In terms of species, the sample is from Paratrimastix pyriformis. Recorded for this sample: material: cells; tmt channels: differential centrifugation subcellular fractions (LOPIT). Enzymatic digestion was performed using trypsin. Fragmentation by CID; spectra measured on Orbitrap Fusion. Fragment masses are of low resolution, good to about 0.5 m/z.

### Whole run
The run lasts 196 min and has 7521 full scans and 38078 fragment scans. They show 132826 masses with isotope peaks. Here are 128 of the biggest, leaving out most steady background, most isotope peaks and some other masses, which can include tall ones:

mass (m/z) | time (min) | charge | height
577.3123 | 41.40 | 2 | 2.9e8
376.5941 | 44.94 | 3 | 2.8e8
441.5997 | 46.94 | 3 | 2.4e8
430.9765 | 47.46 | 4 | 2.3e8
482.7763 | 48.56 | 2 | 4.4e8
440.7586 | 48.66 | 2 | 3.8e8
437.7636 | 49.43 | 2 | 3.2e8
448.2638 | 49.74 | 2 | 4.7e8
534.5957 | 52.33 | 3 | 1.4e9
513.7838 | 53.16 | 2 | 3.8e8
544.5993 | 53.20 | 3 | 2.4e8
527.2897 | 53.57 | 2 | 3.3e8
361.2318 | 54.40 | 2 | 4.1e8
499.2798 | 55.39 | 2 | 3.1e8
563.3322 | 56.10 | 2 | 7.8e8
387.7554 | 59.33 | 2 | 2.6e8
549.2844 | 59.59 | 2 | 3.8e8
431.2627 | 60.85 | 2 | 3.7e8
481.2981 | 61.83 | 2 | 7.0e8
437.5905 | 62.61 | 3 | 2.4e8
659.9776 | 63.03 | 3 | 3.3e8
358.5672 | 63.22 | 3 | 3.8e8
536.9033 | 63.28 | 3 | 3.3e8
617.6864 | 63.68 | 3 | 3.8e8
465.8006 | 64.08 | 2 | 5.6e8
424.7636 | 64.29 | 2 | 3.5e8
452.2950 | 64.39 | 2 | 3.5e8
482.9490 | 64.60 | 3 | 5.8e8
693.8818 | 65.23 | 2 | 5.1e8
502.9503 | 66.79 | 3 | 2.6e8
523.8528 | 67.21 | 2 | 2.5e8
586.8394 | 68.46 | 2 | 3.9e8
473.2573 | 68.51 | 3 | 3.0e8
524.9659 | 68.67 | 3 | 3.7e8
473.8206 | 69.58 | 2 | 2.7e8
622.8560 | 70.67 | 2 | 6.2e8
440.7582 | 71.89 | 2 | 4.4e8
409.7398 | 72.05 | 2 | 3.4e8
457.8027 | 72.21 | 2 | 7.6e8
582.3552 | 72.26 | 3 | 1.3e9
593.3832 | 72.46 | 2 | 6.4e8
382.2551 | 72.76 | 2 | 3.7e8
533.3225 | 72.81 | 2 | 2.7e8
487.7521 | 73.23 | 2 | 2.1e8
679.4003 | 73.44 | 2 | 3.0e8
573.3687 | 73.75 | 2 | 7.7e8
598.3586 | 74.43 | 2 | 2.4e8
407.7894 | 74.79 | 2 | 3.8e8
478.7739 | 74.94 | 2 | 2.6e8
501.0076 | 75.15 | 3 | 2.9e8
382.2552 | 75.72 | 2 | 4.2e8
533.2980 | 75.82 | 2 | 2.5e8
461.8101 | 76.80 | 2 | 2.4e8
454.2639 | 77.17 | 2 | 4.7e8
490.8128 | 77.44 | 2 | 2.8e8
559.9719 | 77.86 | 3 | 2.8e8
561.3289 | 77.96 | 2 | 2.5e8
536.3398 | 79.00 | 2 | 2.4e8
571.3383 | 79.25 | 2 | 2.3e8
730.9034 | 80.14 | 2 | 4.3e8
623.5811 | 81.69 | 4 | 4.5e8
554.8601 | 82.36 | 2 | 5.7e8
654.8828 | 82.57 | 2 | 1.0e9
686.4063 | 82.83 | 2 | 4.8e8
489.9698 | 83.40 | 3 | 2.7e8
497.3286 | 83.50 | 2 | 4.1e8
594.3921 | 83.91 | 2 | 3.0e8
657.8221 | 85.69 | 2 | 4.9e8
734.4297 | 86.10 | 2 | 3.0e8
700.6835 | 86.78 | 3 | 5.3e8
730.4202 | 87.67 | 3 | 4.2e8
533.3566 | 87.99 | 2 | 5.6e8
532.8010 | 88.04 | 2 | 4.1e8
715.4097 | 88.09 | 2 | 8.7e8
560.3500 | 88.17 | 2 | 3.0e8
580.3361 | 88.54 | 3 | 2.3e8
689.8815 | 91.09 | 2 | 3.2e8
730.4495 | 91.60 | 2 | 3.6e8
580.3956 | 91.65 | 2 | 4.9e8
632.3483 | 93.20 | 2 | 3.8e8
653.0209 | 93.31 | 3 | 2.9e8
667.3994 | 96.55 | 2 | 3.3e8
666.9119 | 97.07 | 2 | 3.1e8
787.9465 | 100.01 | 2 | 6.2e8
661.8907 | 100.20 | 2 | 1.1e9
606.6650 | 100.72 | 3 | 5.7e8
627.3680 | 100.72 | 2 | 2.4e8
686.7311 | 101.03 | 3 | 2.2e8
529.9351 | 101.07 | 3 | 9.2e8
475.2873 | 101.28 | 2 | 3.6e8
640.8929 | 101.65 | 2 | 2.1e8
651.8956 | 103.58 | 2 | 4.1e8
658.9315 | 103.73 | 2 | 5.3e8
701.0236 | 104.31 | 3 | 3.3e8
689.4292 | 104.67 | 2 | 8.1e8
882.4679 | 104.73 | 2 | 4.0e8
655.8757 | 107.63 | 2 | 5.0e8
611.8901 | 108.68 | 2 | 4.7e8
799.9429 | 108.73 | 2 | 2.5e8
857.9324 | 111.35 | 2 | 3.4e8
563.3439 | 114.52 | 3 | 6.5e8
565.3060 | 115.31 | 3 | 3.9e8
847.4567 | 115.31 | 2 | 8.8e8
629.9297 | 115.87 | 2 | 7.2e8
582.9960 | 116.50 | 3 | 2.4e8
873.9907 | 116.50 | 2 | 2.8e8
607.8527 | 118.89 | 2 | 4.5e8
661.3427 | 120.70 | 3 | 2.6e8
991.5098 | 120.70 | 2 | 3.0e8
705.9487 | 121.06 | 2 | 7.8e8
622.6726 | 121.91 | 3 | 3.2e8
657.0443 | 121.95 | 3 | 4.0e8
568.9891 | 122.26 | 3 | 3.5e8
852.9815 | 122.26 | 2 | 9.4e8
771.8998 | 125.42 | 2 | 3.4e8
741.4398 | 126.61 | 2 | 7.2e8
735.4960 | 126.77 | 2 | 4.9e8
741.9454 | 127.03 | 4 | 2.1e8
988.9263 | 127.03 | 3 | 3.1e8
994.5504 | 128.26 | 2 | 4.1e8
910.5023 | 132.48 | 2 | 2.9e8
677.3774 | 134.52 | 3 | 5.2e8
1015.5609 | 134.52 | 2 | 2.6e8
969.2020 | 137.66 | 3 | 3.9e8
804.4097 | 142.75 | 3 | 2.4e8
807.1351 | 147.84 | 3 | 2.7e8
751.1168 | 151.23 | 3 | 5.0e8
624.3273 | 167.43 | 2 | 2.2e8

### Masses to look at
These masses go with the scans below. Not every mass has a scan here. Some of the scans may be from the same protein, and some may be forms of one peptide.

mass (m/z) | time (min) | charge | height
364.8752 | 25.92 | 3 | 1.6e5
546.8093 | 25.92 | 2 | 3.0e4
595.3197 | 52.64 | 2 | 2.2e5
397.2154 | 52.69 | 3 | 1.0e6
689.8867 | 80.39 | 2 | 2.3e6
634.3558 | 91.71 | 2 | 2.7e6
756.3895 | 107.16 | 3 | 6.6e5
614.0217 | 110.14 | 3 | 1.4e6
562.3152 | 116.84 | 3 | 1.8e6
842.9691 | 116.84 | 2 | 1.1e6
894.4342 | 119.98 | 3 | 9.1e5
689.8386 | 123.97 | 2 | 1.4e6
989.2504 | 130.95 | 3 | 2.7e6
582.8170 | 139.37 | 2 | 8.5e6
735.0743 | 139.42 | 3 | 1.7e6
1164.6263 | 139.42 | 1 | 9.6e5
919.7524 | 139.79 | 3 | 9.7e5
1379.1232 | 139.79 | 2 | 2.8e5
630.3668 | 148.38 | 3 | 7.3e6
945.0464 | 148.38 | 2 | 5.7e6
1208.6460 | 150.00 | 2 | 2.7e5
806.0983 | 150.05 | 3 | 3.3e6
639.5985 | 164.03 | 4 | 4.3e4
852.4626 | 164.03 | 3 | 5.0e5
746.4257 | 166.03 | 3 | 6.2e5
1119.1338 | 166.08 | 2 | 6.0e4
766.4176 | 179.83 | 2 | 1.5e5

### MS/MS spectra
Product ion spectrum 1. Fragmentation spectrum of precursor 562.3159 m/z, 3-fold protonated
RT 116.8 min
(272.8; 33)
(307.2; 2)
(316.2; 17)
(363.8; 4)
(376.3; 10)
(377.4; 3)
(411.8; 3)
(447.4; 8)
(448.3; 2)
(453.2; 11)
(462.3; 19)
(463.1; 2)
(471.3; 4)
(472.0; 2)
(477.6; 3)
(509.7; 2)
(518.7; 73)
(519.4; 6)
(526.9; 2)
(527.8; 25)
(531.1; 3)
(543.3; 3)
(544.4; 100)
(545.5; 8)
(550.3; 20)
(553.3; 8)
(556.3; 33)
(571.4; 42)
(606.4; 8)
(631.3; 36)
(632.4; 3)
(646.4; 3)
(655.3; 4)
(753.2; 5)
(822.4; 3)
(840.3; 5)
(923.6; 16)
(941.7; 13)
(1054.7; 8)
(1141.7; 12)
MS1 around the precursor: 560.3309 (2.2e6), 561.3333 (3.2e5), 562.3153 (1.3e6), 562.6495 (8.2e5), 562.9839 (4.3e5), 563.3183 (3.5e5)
Explained peaks:
* 376.3 = y1 +K(+229.16)
* 447.4 = y2 +A
* 544.4 = y3 +P
* 272.8 = y3 2+
* 631.3 = y4 +S
* 606.4 = b4
* 753.2 = b5 +F
* 840.3 = b6 +S
* 941.7 = b7 +T
* 471.3 = b7 2+
* 1054.7 = b8 +L
* 527.8 = b8 2+
* 1141.7 = b9 +S
* 571.4 = b9 2+
* 655.3 = b11 2+ +PA
* 822.4 = b6-H2O
* 411.8 = b6-H2O 2+
* 923.6 = b7-H2O
* 462.3 = b7-H2O 2+
* 518.7 = b8-H2O 2+
* 646.4 = b11-H2O 2+
* 316.2 = a2 or y4 2+
* 556.3 = precursor-H2O 3+
* 377.4 = y1 M+1
* 448.3 = y2 M+1
* 545.5 = y3 M+1
* 632.4 = y4 M+1
Peptide call: (+229.16)-GGFDFSTLSPAK(+229.16) [0.99]
From: Autophagy-related protein 27 (PAPYR_838, A0ABQ8V154)

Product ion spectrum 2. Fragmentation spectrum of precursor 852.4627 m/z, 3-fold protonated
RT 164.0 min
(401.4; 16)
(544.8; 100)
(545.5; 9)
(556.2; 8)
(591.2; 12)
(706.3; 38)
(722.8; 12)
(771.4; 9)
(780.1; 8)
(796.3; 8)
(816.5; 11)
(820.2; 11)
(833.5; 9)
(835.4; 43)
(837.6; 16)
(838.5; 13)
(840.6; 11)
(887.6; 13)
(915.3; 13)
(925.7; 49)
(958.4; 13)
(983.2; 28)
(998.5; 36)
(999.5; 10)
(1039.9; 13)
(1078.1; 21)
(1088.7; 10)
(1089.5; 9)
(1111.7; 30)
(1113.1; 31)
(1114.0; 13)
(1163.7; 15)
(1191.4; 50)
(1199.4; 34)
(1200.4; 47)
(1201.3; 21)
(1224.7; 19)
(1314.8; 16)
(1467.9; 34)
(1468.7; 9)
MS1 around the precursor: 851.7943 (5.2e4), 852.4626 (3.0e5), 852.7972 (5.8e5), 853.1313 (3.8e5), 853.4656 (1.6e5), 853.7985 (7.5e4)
Explained peaks:
* 401.4 = y3 +PER
* 833.5 = y6 +YLR
* 1088.7 = y9 +LAA
* 544.8 = y9 2+
* 722.8 = y13 2+
* 925.7 = y16 2+ +EYL
* 983.2 = y17 2+ +D
* 1039.9 = y18 2+ +I
* 1113.1 = y19 2+ +F
* 591.2 = b3 +(+229.16)-TFI
* 706.3 = b4 +D
* 835.4 = b5 +E
* 998.5 = b6 +Y
* 1111.7 = b7 +L
* 1224.7 = b8 +L
* 1467.9 = b11 +GAD
* 1078.1 = b17 2+
* 1191.4 = b19 2+ +PE
* 816.5 = y6-NH3
* 887.6 = y7-NH3
* 999.5 = b6 M+1
* 1089.5 = y9 M+1
* 1468.7 = b11 M+1
Peptide call: (+229.16)-TFIDEYLLGADLAAYLRPER [0.99]
From: ATP-dependent RNA helicase RhlE (PAPYR_6451, A0ABQ8UGM7)

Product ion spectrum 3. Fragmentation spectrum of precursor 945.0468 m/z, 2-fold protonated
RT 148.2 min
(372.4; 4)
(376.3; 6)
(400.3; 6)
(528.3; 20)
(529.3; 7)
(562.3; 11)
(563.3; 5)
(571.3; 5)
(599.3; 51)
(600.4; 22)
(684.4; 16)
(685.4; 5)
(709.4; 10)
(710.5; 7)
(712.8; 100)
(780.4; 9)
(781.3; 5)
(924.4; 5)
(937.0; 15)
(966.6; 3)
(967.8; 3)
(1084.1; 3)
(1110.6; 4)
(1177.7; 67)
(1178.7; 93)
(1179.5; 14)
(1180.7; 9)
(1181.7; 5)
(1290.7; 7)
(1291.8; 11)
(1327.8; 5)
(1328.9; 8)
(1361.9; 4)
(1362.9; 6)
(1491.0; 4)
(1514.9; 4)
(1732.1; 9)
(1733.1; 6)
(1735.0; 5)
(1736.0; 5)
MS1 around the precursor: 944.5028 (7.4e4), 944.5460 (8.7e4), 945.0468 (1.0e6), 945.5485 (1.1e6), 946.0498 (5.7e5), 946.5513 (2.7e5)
Explained peaks:
* 376.3 = y1 +K(+229.16)
* 562.3 = y2 +W
* 709.4 = y3 +F
* 780.4 = y4 +A
* 966.6 = y5 +W
* 1177.7 = y7 +PN
* 1290.7 = y8 +I
* 1361.9 = y9 +A
* 400.3 = b2 +(+229.16)-GL
* 528.3 = b3 +Q
* 599.3 = b4 +A
* 1327.8 = b10
* 372.4 = a2
* 571.3 = a4
* 684.4 = a5
* 937.0 = precursor-NH3 2+
* 529.3 = b3 M+1
* 563.3 = y2 M+1
* 600.4 = b4 M+1
* 781.3 = y4 M+1
Peptide call: (+229.16)-GLQAIPNWAFWK(+229.16) [0.99]
From: Autophagy-related protein 27 (PAPYR_838, A0ABQ8V154)

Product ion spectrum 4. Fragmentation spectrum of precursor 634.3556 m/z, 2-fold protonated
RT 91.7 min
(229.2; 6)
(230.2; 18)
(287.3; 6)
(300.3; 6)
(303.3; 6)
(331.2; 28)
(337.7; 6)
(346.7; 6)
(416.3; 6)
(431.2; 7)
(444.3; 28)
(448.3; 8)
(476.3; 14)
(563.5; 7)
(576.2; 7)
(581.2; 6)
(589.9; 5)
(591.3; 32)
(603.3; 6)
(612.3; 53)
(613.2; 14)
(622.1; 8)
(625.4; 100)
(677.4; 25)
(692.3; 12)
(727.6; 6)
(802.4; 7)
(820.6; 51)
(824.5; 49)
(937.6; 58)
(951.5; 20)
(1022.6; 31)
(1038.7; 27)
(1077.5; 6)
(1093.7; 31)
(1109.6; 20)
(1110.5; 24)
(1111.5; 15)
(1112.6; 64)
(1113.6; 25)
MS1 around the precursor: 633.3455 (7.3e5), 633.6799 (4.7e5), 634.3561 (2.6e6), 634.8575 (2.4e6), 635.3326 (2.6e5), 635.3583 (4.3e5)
Explained peaks:
* 448.3 = y4
* 576.2 = y5 +Q
* 677.4 = y6 +T
* 824.5 = y7 +F
* 937.6 = y8 +L
* 331.2 = b1 +(+229.16)-T
* 444.3 = b2 +L
* 591.3 = b3 +F
* 692.3 = b4 +T
* 820.6 = b5 +Q
* 951.5 = b6 +M
* 1022.6 = b7 +A
* 1093.7 = b8 +A
* 229.2 = y2-NH3
* 300.3 = y3-NH3
* 431.2 = y4-NH3
* 802.4 = b5-H2O
* 303.3 = a1
* 416.3 = a2
* 563.5 = a3
* 625.4 = precursor-H2O 2+
Peptide call: (+229.16)-TLFTQMAAR [0.99]
From: ATP-dependent RNA helicase RhlE (PAPYR_6451, A0ABQ8UGM7)

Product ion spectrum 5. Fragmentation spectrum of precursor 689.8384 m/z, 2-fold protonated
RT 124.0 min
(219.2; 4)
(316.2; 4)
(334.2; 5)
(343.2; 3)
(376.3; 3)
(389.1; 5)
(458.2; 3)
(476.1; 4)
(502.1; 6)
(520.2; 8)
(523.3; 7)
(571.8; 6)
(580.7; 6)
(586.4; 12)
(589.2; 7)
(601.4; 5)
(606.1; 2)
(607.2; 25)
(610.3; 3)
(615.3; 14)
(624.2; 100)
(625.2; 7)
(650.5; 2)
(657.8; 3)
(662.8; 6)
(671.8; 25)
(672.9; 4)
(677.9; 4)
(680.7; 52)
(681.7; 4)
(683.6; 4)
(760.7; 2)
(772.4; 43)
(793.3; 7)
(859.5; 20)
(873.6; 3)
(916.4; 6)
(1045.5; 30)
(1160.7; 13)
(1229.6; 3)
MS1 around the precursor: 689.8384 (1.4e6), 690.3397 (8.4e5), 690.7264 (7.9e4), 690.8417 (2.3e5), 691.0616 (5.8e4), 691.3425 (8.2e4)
Explained peaks:
* 219.2 = y2 +SL
* 334.2 = y3 +D
* 520.2 = y5 +GE
* 607.2 = y6 +S
* 793.3 = y7 +W
* 343.2 = b1 +(+229.16)-I
* 458.2 = b2 +D
* 586.4 = b3 +Q
* 772.4 = b4 +W
* 859.5 = b5 +S
* 916.4 = b6 +G
* 1045.5 = b7 +E
* 1160.7 = b8 +D
* 316.2 = y3-H2O
* 502.1 = y5-H2O
* 589.2 = y6-H2O
* 1229.6 = b9-H2O
* 680.7 = precursor-H2O 2+
Peptide call: (+229.16)-IDQWSGEDSL [0.99]
From: Autophagy-related protein 27 (PAPYR_838, A0ABQ8V154)

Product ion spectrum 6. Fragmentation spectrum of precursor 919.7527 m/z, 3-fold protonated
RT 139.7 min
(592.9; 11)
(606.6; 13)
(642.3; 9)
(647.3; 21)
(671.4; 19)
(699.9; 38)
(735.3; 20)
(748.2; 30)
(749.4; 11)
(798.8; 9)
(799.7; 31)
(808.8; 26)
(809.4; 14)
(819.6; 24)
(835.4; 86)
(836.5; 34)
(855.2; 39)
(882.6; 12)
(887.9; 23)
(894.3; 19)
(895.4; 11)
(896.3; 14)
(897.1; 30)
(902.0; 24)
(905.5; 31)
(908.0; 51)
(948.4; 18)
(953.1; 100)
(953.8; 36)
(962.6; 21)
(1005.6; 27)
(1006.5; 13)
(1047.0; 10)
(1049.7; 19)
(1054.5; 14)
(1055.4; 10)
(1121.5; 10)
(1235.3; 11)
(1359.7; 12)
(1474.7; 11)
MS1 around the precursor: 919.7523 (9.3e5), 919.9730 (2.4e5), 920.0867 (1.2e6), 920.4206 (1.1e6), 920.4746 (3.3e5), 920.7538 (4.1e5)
Explained peaks:
* 647.3 = y5
* 748.2 = y6 +T
* 835.4 = y7 +S
* 948.4 = y8 +L
* 1049.7 = y9 +T
* 642.3 = y11 2+ +YA
* 699.9 = y12 2+ +D
* 894.3 = b6
* 1054.5 = b7 +C(+57.02)
* 1359.7 = b10 +GTF
* 1474.7 = b11 +D
* 819.6 = b12 2+ +Y
* 855.2 = b13 2+ +A
* 905.5 = b14 2+ +T
* 1005.6 = b16 2+ +LS
* 953.1 = b15-H2O 2+
* 749.4 = y6 M+1
* 836.5 = y7 M+1
* 895.4 = b6 M+1
* 1055.4 = b7 M+1
Peptide call: (+229.16)-DGYTDLC(+57.02)GTFDYATLSTDELDR [0.90]
From: ATP-dependent RNA helicase RhlE (PAPYR_6451, A0ABQ8UGM7)

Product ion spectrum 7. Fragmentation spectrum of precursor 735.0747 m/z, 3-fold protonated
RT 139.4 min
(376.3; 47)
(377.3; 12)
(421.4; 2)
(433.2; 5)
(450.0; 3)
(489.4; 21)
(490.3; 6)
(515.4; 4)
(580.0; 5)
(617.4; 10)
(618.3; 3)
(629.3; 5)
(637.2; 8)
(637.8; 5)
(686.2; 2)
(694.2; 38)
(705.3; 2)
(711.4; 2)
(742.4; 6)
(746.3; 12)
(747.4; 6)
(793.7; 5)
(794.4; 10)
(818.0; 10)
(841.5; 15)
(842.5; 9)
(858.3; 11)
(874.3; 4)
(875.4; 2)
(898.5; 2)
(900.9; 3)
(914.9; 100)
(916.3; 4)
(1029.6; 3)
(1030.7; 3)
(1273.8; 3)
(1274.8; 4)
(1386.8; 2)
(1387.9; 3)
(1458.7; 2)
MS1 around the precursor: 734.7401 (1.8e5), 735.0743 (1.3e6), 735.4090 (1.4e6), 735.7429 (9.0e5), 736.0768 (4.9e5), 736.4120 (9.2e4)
Explained peaks: none made
Peptide call: none found

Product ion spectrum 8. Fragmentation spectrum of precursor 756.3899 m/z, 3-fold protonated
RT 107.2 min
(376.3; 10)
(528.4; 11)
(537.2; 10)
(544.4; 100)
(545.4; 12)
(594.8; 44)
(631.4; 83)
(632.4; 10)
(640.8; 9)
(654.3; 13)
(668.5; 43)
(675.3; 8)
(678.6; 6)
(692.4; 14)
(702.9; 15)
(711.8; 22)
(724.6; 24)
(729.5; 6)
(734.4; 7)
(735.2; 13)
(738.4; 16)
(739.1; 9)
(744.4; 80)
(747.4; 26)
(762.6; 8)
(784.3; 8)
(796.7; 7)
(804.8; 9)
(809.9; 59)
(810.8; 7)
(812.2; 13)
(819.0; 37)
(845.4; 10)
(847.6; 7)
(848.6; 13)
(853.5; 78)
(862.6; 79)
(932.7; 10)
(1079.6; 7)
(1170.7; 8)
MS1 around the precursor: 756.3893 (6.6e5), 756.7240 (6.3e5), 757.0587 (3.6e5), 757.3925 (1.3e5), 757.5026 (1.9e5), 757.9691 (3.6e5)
Relative to scan 1, this peptide measures about 582.22 Da heavier. The peaks in common include scan 1's y1, y3 and y4. Moved by the same mass, divided by the ion's charge: that scan's b7 2+ to 762.6 (b12 2+ here), b8 2+ to 819.0 (b13 2+ here), b9 2+ to 862.6 (b14 2+ here).
Explained peaks:
* 376.3 = y1 +K(+229.16)
* 544.4 = y3 +PA
* 631.4 = y4 +S
* 744.4 = y5 +L
* 845.4 = y6 +T
* 932.7 = y7 +S
* 1079.6 = y8 +F
* 853.5 = y14 2+
* 675.3 = b4
* 812.2 = b5 +H
* 537.2 = b8 2+ +GGF
* 594.8 = b9 2+ +D
* 668.5 = b10 2+ +F
* 711.8 = b11 2+ +S
* 762.6 = b12 2+ +T
* 819.0 = b13 2+ +L
* 862.6 = b14 2+ +S
* 528.4 = b8-H2O 2+
* 702.9 = b11-H2O 2+
* 809.9 = b13-H2O 2+
* 784.3 = a5
* 545.4 = y3 M+1
* 632.4 = y4 M+1
Peptide call: (+229.16)-DGC(+57.02)IHGGFDFSTLSPAK(+229.16) [0.99]
From: Autophagy-related protein 27 (PAPYR_838, A0ABQ8V154)

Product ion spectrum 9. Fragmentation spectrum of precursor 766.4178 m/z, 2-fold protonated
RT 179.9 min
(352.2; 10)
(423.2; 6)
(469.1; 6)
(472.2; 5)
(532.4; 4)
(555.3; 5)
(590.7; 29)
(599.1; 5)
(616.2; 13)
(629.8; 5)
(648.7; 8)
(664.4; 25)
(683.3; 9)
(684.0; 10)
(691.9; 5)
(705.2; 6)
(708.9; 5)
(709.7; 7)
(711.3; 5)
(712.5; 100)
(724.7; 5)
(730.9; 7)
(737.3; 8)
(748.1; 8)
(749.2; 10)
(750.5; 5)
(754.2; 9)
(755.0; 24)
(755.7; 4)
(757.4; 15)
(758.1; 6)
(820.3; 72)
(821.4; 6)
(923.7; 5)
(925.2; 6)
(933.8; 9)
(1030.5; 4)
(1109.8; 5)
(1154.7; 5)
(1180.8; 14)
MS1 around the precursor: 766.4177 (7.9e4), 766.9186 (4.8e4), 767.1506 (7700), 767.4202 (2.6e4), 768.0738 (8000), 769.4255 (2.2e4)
Compared with scan 3, the neutral mass is about 357.26 Da lighter. Shifted by that mass: scan 3's y3 to 352.2 (y2 here), y4 to 423.2 (y3 here), y7 to 820.3 (y6 here).
Explained peaks:
* 352.2 = y2 +FW
* 423.2 = y3 +A
* 820.3 = y6 +PNW
* 712.5 = b5
* 923.7 = b7 +PN
* 1109.8 = b8 +W
* 1180.8 = b9 +A
* 757.4 = precursor-H2O 2+
* 821.4 = y6 M+1
Peptide call: (+229.16)-GLQAIPNWAFW [0.99]
From: Autophagy-related protein 27 (PAPYR_838, A0ABQ8V154)

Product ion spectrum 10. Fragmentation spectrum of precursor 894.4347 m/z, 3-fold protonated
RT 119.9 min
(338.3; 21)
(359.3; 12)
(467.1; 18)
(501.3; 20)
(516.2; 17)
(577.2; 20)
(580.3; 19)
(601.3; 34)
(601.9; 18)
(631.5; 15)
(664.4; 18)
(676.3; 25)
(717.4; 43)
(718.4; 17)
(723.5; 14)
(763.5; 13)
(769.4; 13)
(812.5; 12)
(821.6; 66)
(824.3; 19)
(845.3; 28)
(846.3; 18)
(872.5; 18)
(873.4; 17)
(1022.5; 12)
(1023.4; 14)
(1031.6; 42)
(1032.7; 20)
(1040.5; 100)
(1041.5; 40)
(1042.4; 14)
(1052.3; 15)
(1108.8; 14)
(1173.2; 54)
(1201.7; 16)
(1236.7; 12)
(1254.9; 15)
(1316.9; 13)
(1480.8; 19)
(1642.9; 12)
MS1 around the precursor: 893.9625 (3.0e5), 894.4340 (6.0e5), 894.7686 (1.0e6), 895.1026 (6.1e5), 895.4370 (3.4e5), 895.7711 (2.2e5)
Explained peaks:
* 338.3 = y2 +YR
* 467.1 = y3 +E
* 580.3 = y4 +L
* 717.4 = y5 +H
* 359.3 = y5 2+
* 845.3 = y6 +Q
* 1031.6 = y7 +W
* 516.2 = y7 2+
* 1201.7 = y9 +GL
* 601.3 = y9 2+
* 723.5 = y11 2+ +ED
* 821.6 = y13 2+ +PV
* 501.3 = b3 +(+229.16)-SAL
* 664.4 = b4 +Y
* 824.3 = b5 +C(+57.02)
* 1040.5 = b7 +SE
* 1236.7 = b9 +PV
* 1480.8 = b11 +ED
* 769.4 = b12 2+ +G
* 812.5 = y13-H2O 2+
* 1022.5 = b7-H2O
* 718.4 = y5 M+1
* 846.3 = y6 M+1
* 1032.7 = y7 M+1
* 1041.5 = b7 M+1
Peptide call: (+229.16)-SALYC(+57.02)SEPVEDGLWQHLEYR [0.99]
From: ATP-dependent RNA helicase RhlE (PAPYR_6451, A0ABQ8UGM7)

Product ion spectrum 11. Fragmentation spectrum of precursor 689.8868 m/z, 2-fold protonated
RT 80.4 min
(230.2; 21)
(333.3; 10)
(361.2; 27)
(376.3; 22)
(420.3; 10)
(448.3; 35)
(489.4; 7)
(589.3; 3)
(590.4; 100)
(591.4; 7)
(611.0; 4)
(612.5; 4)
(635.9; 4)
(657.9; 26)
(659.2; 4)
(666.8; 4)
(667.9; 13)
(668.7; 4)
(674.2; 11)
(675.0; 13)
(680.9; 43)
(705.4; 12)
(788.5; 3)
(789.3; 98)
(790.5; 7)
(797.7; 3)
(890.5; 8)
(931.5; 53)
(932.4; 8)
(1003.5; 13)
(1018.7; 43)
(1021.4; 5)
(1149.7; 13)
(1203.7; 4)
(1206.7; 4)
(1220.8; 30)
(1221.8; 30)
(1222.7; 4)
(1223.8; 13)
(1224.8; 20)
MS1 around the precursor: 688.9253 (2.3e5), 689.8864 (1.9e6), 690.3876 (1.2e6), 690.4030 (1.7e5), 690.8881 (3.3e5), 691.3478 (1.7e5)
Explained peaks:
* 376.3 = y1 +K(+229.16)
* 489.4 = y2 +L
* 590.4 = y3 +T
* 705.4 = y4 +D
* 931.5 = y6 +PE
* 1018.7 = y7 +S
* 361.2 = b1 +(+229.16)-M
* 448.3 = b2 +S
* 674.2 = b4 +PE
* 789.3 = b5 +D
* 890.5 = b6 +T
* 1003.5 = b7 +L
* 333.3 = a1
* 420.3 = a2
* 680.9 = precursor-H2O 2+
* 591.4 = y3 M+1
* 790.5 = b5 M+1
* 932.4 = y6 M+1
Peptide call: (+229.16)-MSPEDTLK(+229.16) [0.99]
From: G-protein-coupled receptor family protein (PAPYR_76, A0ABQ8UYM0)

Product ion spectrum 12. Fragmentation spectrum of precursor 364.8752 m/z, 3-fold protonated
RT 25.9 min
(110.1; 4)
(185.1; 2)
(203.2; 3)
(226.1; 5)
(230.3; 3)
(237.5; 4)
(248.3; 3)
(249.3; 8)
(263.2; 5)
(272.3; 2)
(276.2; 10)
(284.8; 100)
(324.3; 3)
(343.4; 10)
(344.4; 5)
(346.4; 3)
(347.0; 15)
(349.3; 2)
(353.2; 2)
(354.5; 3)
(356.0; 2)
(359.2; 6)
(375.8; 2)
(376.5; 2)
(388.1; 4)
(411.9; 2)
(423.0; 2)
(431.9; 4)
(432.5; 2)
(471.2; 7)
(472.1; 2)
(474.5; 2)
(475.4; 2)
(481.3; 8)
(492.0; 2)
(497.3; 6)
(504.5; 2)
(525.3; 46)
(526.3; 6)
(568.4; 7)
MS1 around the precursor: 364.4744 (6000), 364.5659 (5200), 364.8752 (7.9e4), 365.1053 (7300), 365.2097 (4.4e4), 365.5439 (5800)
Explained peaks:
* 272.3 = y2 +PR
* 343.4 = y3 +A
* 471.2 = y4 +Q
* 568.4 = y5 +P
* 284.8 = y5 2+
* 353.2 = y6 2+ +H
* 388.1 = b2 +(+229.16)-TG
* 525.3 = b3 +H
* 375.8 = b5 2+ +PQ
* 497.3 = a3
* 110.1 = imm(H)
* 472.1 = y4 M+1
* 526.3 = b3 M+1
Peptide call: (+229.16)-TGHPQAPR [0.95]
From: ATP-dependent RNA helicase RhlE (PAPYR_6451, A0ABQ8UGM7)

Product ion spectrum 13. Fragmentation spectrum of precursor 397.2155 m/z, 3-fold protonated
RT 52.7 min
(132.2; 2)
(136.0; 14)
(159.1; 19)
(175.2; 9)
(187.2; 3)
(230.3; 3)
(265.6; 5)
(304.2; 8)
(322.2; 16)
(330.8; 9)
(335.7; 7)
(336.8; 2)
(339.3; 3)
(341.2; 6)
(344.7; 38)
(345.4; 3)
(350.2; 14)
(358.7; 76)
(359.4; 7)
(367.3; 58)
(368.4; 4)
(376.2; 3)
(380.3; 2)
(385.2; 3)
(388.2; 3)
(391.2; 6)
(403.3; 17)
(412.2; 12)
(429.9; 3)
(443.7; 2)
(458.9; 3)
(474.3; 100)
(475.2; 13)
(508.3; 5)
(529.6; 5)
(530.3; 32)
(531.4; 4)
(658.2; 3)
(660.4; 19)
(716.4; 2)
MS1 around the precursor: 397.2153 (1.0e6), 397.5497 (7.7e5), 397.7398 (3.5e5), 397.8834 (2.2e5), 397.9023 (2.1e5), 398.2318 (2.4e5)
Explained peaks:
* 175.2 = y1 +R
* 304.2 = y2 +E
* 403.3 = y3 +V
* 474.3 = y4 +A
* 660.4 = y5 +W
* 330.8 = y5 2+
* 412.2 = y6 2+ +Y
* 367.3 = b1 +(+229.16)-H
* 530.3 = b2 +Y
* 265.6 = b2 2+
* 716.4 = b3 +W
* 358.7 = b3 2+
* 508.3 = b6 2+ +AVE
* 339.3 = a1
* 136.0 = imm(Y)
* 159.1 = imm(W)
* 368.4 = b1 M+1
* 475.2 = y4 M+1
* 531.4 = b2 M+1
Peptide call: (+229.16)-HYWAVER [0.99]
From: ATP-dependent RNA helicase RhlE (PAPYR_6451, A0ABQ8UGM7)

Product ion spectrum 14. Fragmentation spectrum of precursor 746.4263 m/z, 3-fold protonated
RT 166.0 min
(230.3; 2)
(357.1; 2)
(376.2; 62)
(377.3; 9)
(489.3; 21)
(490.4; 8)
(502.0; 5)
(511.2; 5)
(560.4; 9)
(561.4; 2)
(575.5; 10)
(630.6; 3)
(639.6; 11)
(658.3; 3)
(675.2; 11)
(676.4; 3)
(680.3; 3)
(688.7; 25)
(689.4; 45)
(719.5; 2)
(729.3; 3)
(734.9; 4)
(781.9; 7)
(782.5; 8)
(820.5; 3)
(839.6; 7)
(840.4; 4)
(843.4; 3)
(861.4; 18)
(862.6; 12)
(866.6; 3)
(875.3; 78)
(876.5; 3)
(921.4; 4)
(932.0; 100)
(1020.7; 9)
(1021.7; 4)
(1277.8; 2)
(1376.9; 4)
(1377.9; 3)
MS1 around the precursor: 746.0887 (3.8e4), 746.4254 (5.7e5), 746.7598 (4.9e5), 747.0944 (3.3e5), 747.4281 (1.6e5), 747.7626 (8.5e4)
Explained peaks:
* 376.2 = y1 +K(+229.16)
* 489.3 = y2 +I
* 560.4 = y3 +A
* 675.2 = y4 +D
* 861.4 = y5 +W
* 719.5 = b4
* 820.5 = b5 +T
* 921.4 = b6 +T
* 1020.7 = b7 +V
* 575.5 = b8 2+ +E
* 1277.8 = b9 +Q
* 639.6 = b9 2+
* 1376.9 = b10 +V
* 688.7 = b10 2+
* 781.9 = b11 2+ +W
* 839.6 = b12 2+ +D
* 875.3 = b13 2+ +A
* 932.0 = b14 2+ +I
* 658.3 = y4-NH3
* 843.4 = y5-H2O
* 502.0 = b7-H2O 2+
* 377.3 = y1 M+1
* 490.4 = y2 M+1
* 561.4 = y3 M+1
* 676.4 = y4 M+1
* 862.6 = y5 M+1
* 1021.7 = b7 M+1
* 1377.9 = b10 M+1
Peptide call: (+229.16)-YVNLTTVEQVWDAIK(+229.16) [0.99]
From: Methylthioribose-1-phosphate isomerase (PAPYR_7056, A0ABQ8UDV3)

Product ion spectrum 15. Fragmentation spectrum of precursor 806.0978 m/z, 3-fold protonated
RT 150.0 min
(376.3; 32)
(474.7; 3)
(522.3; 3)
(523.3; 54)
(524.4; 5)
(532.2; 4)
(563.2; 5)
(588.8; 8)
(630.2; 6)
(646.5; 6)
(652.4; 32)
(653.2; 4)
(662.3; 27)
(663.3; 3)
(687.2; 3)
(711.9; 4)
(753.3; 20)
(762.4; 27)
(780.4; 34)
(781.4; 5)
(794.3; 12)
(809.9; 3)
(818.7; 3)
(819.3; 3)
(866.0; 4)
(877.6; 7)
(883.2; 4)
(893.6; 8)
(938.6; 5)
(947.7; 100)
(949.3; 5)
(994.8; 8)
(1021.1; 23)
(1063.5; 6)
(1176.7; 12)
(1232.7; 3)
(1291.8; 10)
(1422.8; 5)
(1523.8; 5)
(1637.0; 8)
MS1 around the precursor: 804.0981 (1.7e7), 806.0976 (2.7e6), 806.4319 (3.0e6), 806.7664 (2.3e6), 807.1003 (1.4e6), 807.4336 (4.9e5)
Explained peaks:
* 376.3 = y1 +K(+229.16)
* 523.3 = y2 +F
* 652.4 = y3 +E
* 780.4 = y4 +Q
* 893.6 = y5 +L
* 994.8 = y6 +T
* 662.3 = b4
* 877.6 = b6 +SQ
* 1063.5 = b8 +AD
* 532.2 = b8 2+
* 1176.7 = b9 +L
* 588.8 = b9 2+
* 1291.8 = b10 +D
* 646.5 = b10 2+
* 1422.8 = b11 +M
* 711.9 = b11 2+
* 1523.8 = b12 +T
* 1637.0 = b13 +L
* 883.2 = b14 2+ +Q
* 947.7 = b15 2+ +E
* 1021.1 = b16 2+ +F
* 753.3 = b12-H2O 2+
* 809.9 = b13-H2O 2+
* 938.6 = b15-H2O 2+
* 762.4 = b12 2+ or y4-H2O
* 524.4 = y2 M+1
* 653.2 = y3 M+1
* 663.3 = b4 M+1
* 781.4 = y4 M+1
Peptide call: (+229.16)-GYLVSQADLDMTLQEFK(+229.16) [0.99]
From: DNA-directed RNA polymerases I (PAPYR_2523, A0ABQ8UQG1)

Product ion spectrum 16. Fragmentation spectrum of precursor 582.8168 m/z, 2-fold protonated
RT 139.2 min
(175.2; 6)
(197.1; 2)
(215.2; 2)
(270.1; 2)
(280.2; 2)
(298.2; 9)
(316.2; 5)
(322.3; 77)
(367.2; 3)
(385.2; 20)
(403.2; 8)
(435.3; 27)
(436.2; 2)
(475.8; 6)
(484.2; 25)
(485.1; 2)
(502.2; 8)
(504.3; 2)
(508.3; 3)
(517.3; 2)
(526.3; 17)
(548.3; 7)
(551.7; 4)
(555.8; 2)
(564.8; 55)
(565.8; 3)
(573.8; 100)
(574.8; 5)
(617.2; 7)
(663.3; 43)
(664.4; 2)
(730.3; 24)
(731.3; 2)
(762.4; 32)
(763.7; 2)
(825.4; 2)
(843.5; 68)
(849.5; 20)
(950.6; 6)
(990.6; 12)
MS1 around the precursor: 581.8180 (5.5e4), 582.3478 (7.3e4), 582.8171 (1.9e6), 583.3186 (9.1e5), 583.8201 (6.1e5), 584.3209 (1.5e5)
Explained peaks:
* 175.2 = y1 +R
* 322.3 = y2 +F
* 435.3 = y3 +L
* 548.3 = y4 +I
* 663.3 = y5 +D
* 762.4 = y6 +V
* 849.5 = y7 +S
* 950.6 = y8 +T
* 475.8 = y8 2+
* 526.3 = y9 2+ +T
* 215.2 = b2 +(+42.01)-AT
* 316.2 = b3 +T
* 403.2 = b4 +S
* 502.2 = b5 +V
* 617.2 = b6 +D
* 730.3 = b7 +I
* 843.5 = b8 +L
* 990.6 = b9 +F
* 197.1 = b2-H2O
* 298.2 = b3-H2O
* 385.2 = b4-H2O
* 484.2 = b5-H2O
* 825.4 = b8-H2O
* 573.8 = precursor-H2O 2+
* 436.2 = y3 M+1
* 485.1 = b5-H2O M+1
* 664.4 = y5 M+1
* 731.3 = b7 M+1
Peptide call: (+42.01)-ATTSVDILFR [0.99]
From: DNA-directed RNA polymerases I (PAPYR_2523, A0ABQ8UQG1)

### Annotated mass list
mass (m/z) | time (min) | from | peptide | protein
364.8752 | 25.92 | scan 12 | (+229.16)-TGHPQAPR | ATP-dependent RNA helicase RhlE (A0ABQ8UGM7)
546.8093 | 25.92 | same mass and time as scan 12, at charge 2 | (+229.16)-TGHPQAPR | ATP-dependent RNA helicase RhlE (A0ABQ8UGM7)
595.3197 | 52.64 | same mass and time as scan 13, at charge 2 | (+229.16)-HYWAVER | ATP-dependent RNA helicase RhlE (A0ABQ8UGM7)
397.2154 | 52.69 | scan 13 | (+229.16)-HYWAVER | ATP-dependent RNA helicase RhlE (A0ABQ8UGM7)
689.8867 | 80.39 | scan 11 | (+229.16)-MSPEDTLK(+229.16) | G-protein-coupled receptor family protein (A0ABQ8UYM0)
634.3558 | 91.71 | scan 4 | (+229.16)-TLFTQMAAR | ATP-dependent RNA helicase RhlE (A0ABQ8UGM7)
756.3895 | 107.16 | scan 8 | (+229.16)-DGC(+57.02)IHGGFDFSTLSPAK(+229.16) | Autophagy-related protein 27 (A0ABQ8V154)
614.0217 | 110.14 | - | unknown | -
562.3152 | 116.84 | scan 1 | (+229.16)-GGFDFSTLSPAK(+229.16) | Autophagy-related protein 27 (A0ABQ8V154)
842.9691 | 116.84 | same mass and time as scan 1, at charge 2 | (+229.16)-GGFDFSTLSPAK(+229.16) | Autophagy-related protein 27 (A0ABQ8V154)
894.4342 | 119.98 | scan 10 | (+229.16)-SALYC(+57.02)SEPVEDGLWQHLEYR | ATP-dependent RNA helicase RhlE (A0ABQ8UGM7)
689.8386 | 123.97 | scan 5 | (+229.16)-IDQWSGEDSL | Autophagy-related protein 27 (A0ABQ8V154)
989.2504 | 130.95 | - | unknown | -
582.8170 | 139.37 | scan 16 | (+42.01)-ATTSVDILFR | DNA-directed RNA polymerases I (A0ABQ8UQG1)
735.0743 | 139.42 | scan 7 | unknown | -
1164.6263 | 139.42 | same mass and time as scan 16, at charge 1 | (+42.01)-ATTSVDILFR | DNA-directed RNA polymerases I (A0ABQ8UQG1)
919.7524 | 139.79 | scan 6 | (+229.16)-DGYTDLC(+57.02)GTFDYATLSTDELDR | ATP-dependent RNA helicase RhlE (A0ABQ8UGM7)
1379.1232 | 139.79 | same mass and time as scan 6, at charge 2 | (+229.16)-DGYTDLC(+57.02)GTFDYATLSTDELDR | ATP-dependent RNA helicase RhlE (A0ABQ8UGM7)
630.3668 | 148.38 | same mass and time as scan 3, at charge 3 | (+229.16)-GLQAIPNWAFWK(+229.16) | Autophagy-related protein 27 (A0ABQ8V154)
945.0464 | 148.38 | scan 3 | (+229.16)-GLQAIPNWAFWK(+229.16) | Autophagy-related protein 27 (A0ABQ8V154)
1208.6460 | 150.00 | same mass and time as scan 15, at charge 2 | (+229.16)-GYLVSQADLDMTLQEFK(+229.16) | DNA-directed RNA polymerases I (A0ABQ8UQG1)
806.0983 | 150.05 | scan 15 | (+229.16)-GYLVSQADLDMTLQEFK(+229.16) | DNA-directed RNA polymerases I (A0ABQ8UQG1)
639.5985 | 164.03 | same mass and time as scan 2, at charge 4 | (+229.16)-TFIDEYLLGADLAAYLRPER | ATP-dependent RNA helicase RhlE (A0ABQ8UGM7)
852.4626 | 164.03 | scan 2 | (+229.16)-TFIDEYLLGADLAAYLRPER | ATP-dependent RNA helicase RhlE (A0ABQ8UGM7)
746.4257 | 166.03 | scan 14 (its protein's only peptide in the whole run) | (+229.16)-YVNLTTVEQVWDAIK(+229.16) | Methylthioribose-1-phosphate isomerase (A0ABQ8UDV3) (rests on one peptide)
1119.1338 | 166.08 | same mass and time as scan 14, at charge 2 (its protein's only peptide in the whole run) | (+229.16)-YVNLTTVEQVWDAIK(+229.16) | Methylthioribose-1-phosphate isomerase (A0ABQ8UDV3) (rests on one peptide)
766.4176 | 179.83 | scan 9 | (+229.16)-GLQAIPNWAFW | Autophagy-related protein 27 (A0ABQ8V154)

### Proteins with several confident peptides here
- Scans 1, 3, 5, 8 and 9: 5 peptides of Autophagy-related protein 27 (PAPYR_838, A0ABQ8V154). These scans cover residues 18-34, 74-83 and 186-197 of its 225 residues.
- Scans 2, 4, 6, 10, 12 and 13: 6 peptides of ATP-dependent RNA helicase RhlE (PAPYR_6451, A0ABQ8UGM7). These scans cover residues 635-654, 695-702, 922-928, 1295-1314, 1379-1387 and 1812-1833 of its 1858 residues.
- Scans 15 and 16: 2 peptides of DNA-directed RNA polymerases I (PAPYR_2523, A0ABQ8UQG1). These scans cover residues 2-11 and 24-40 of its 190 residues.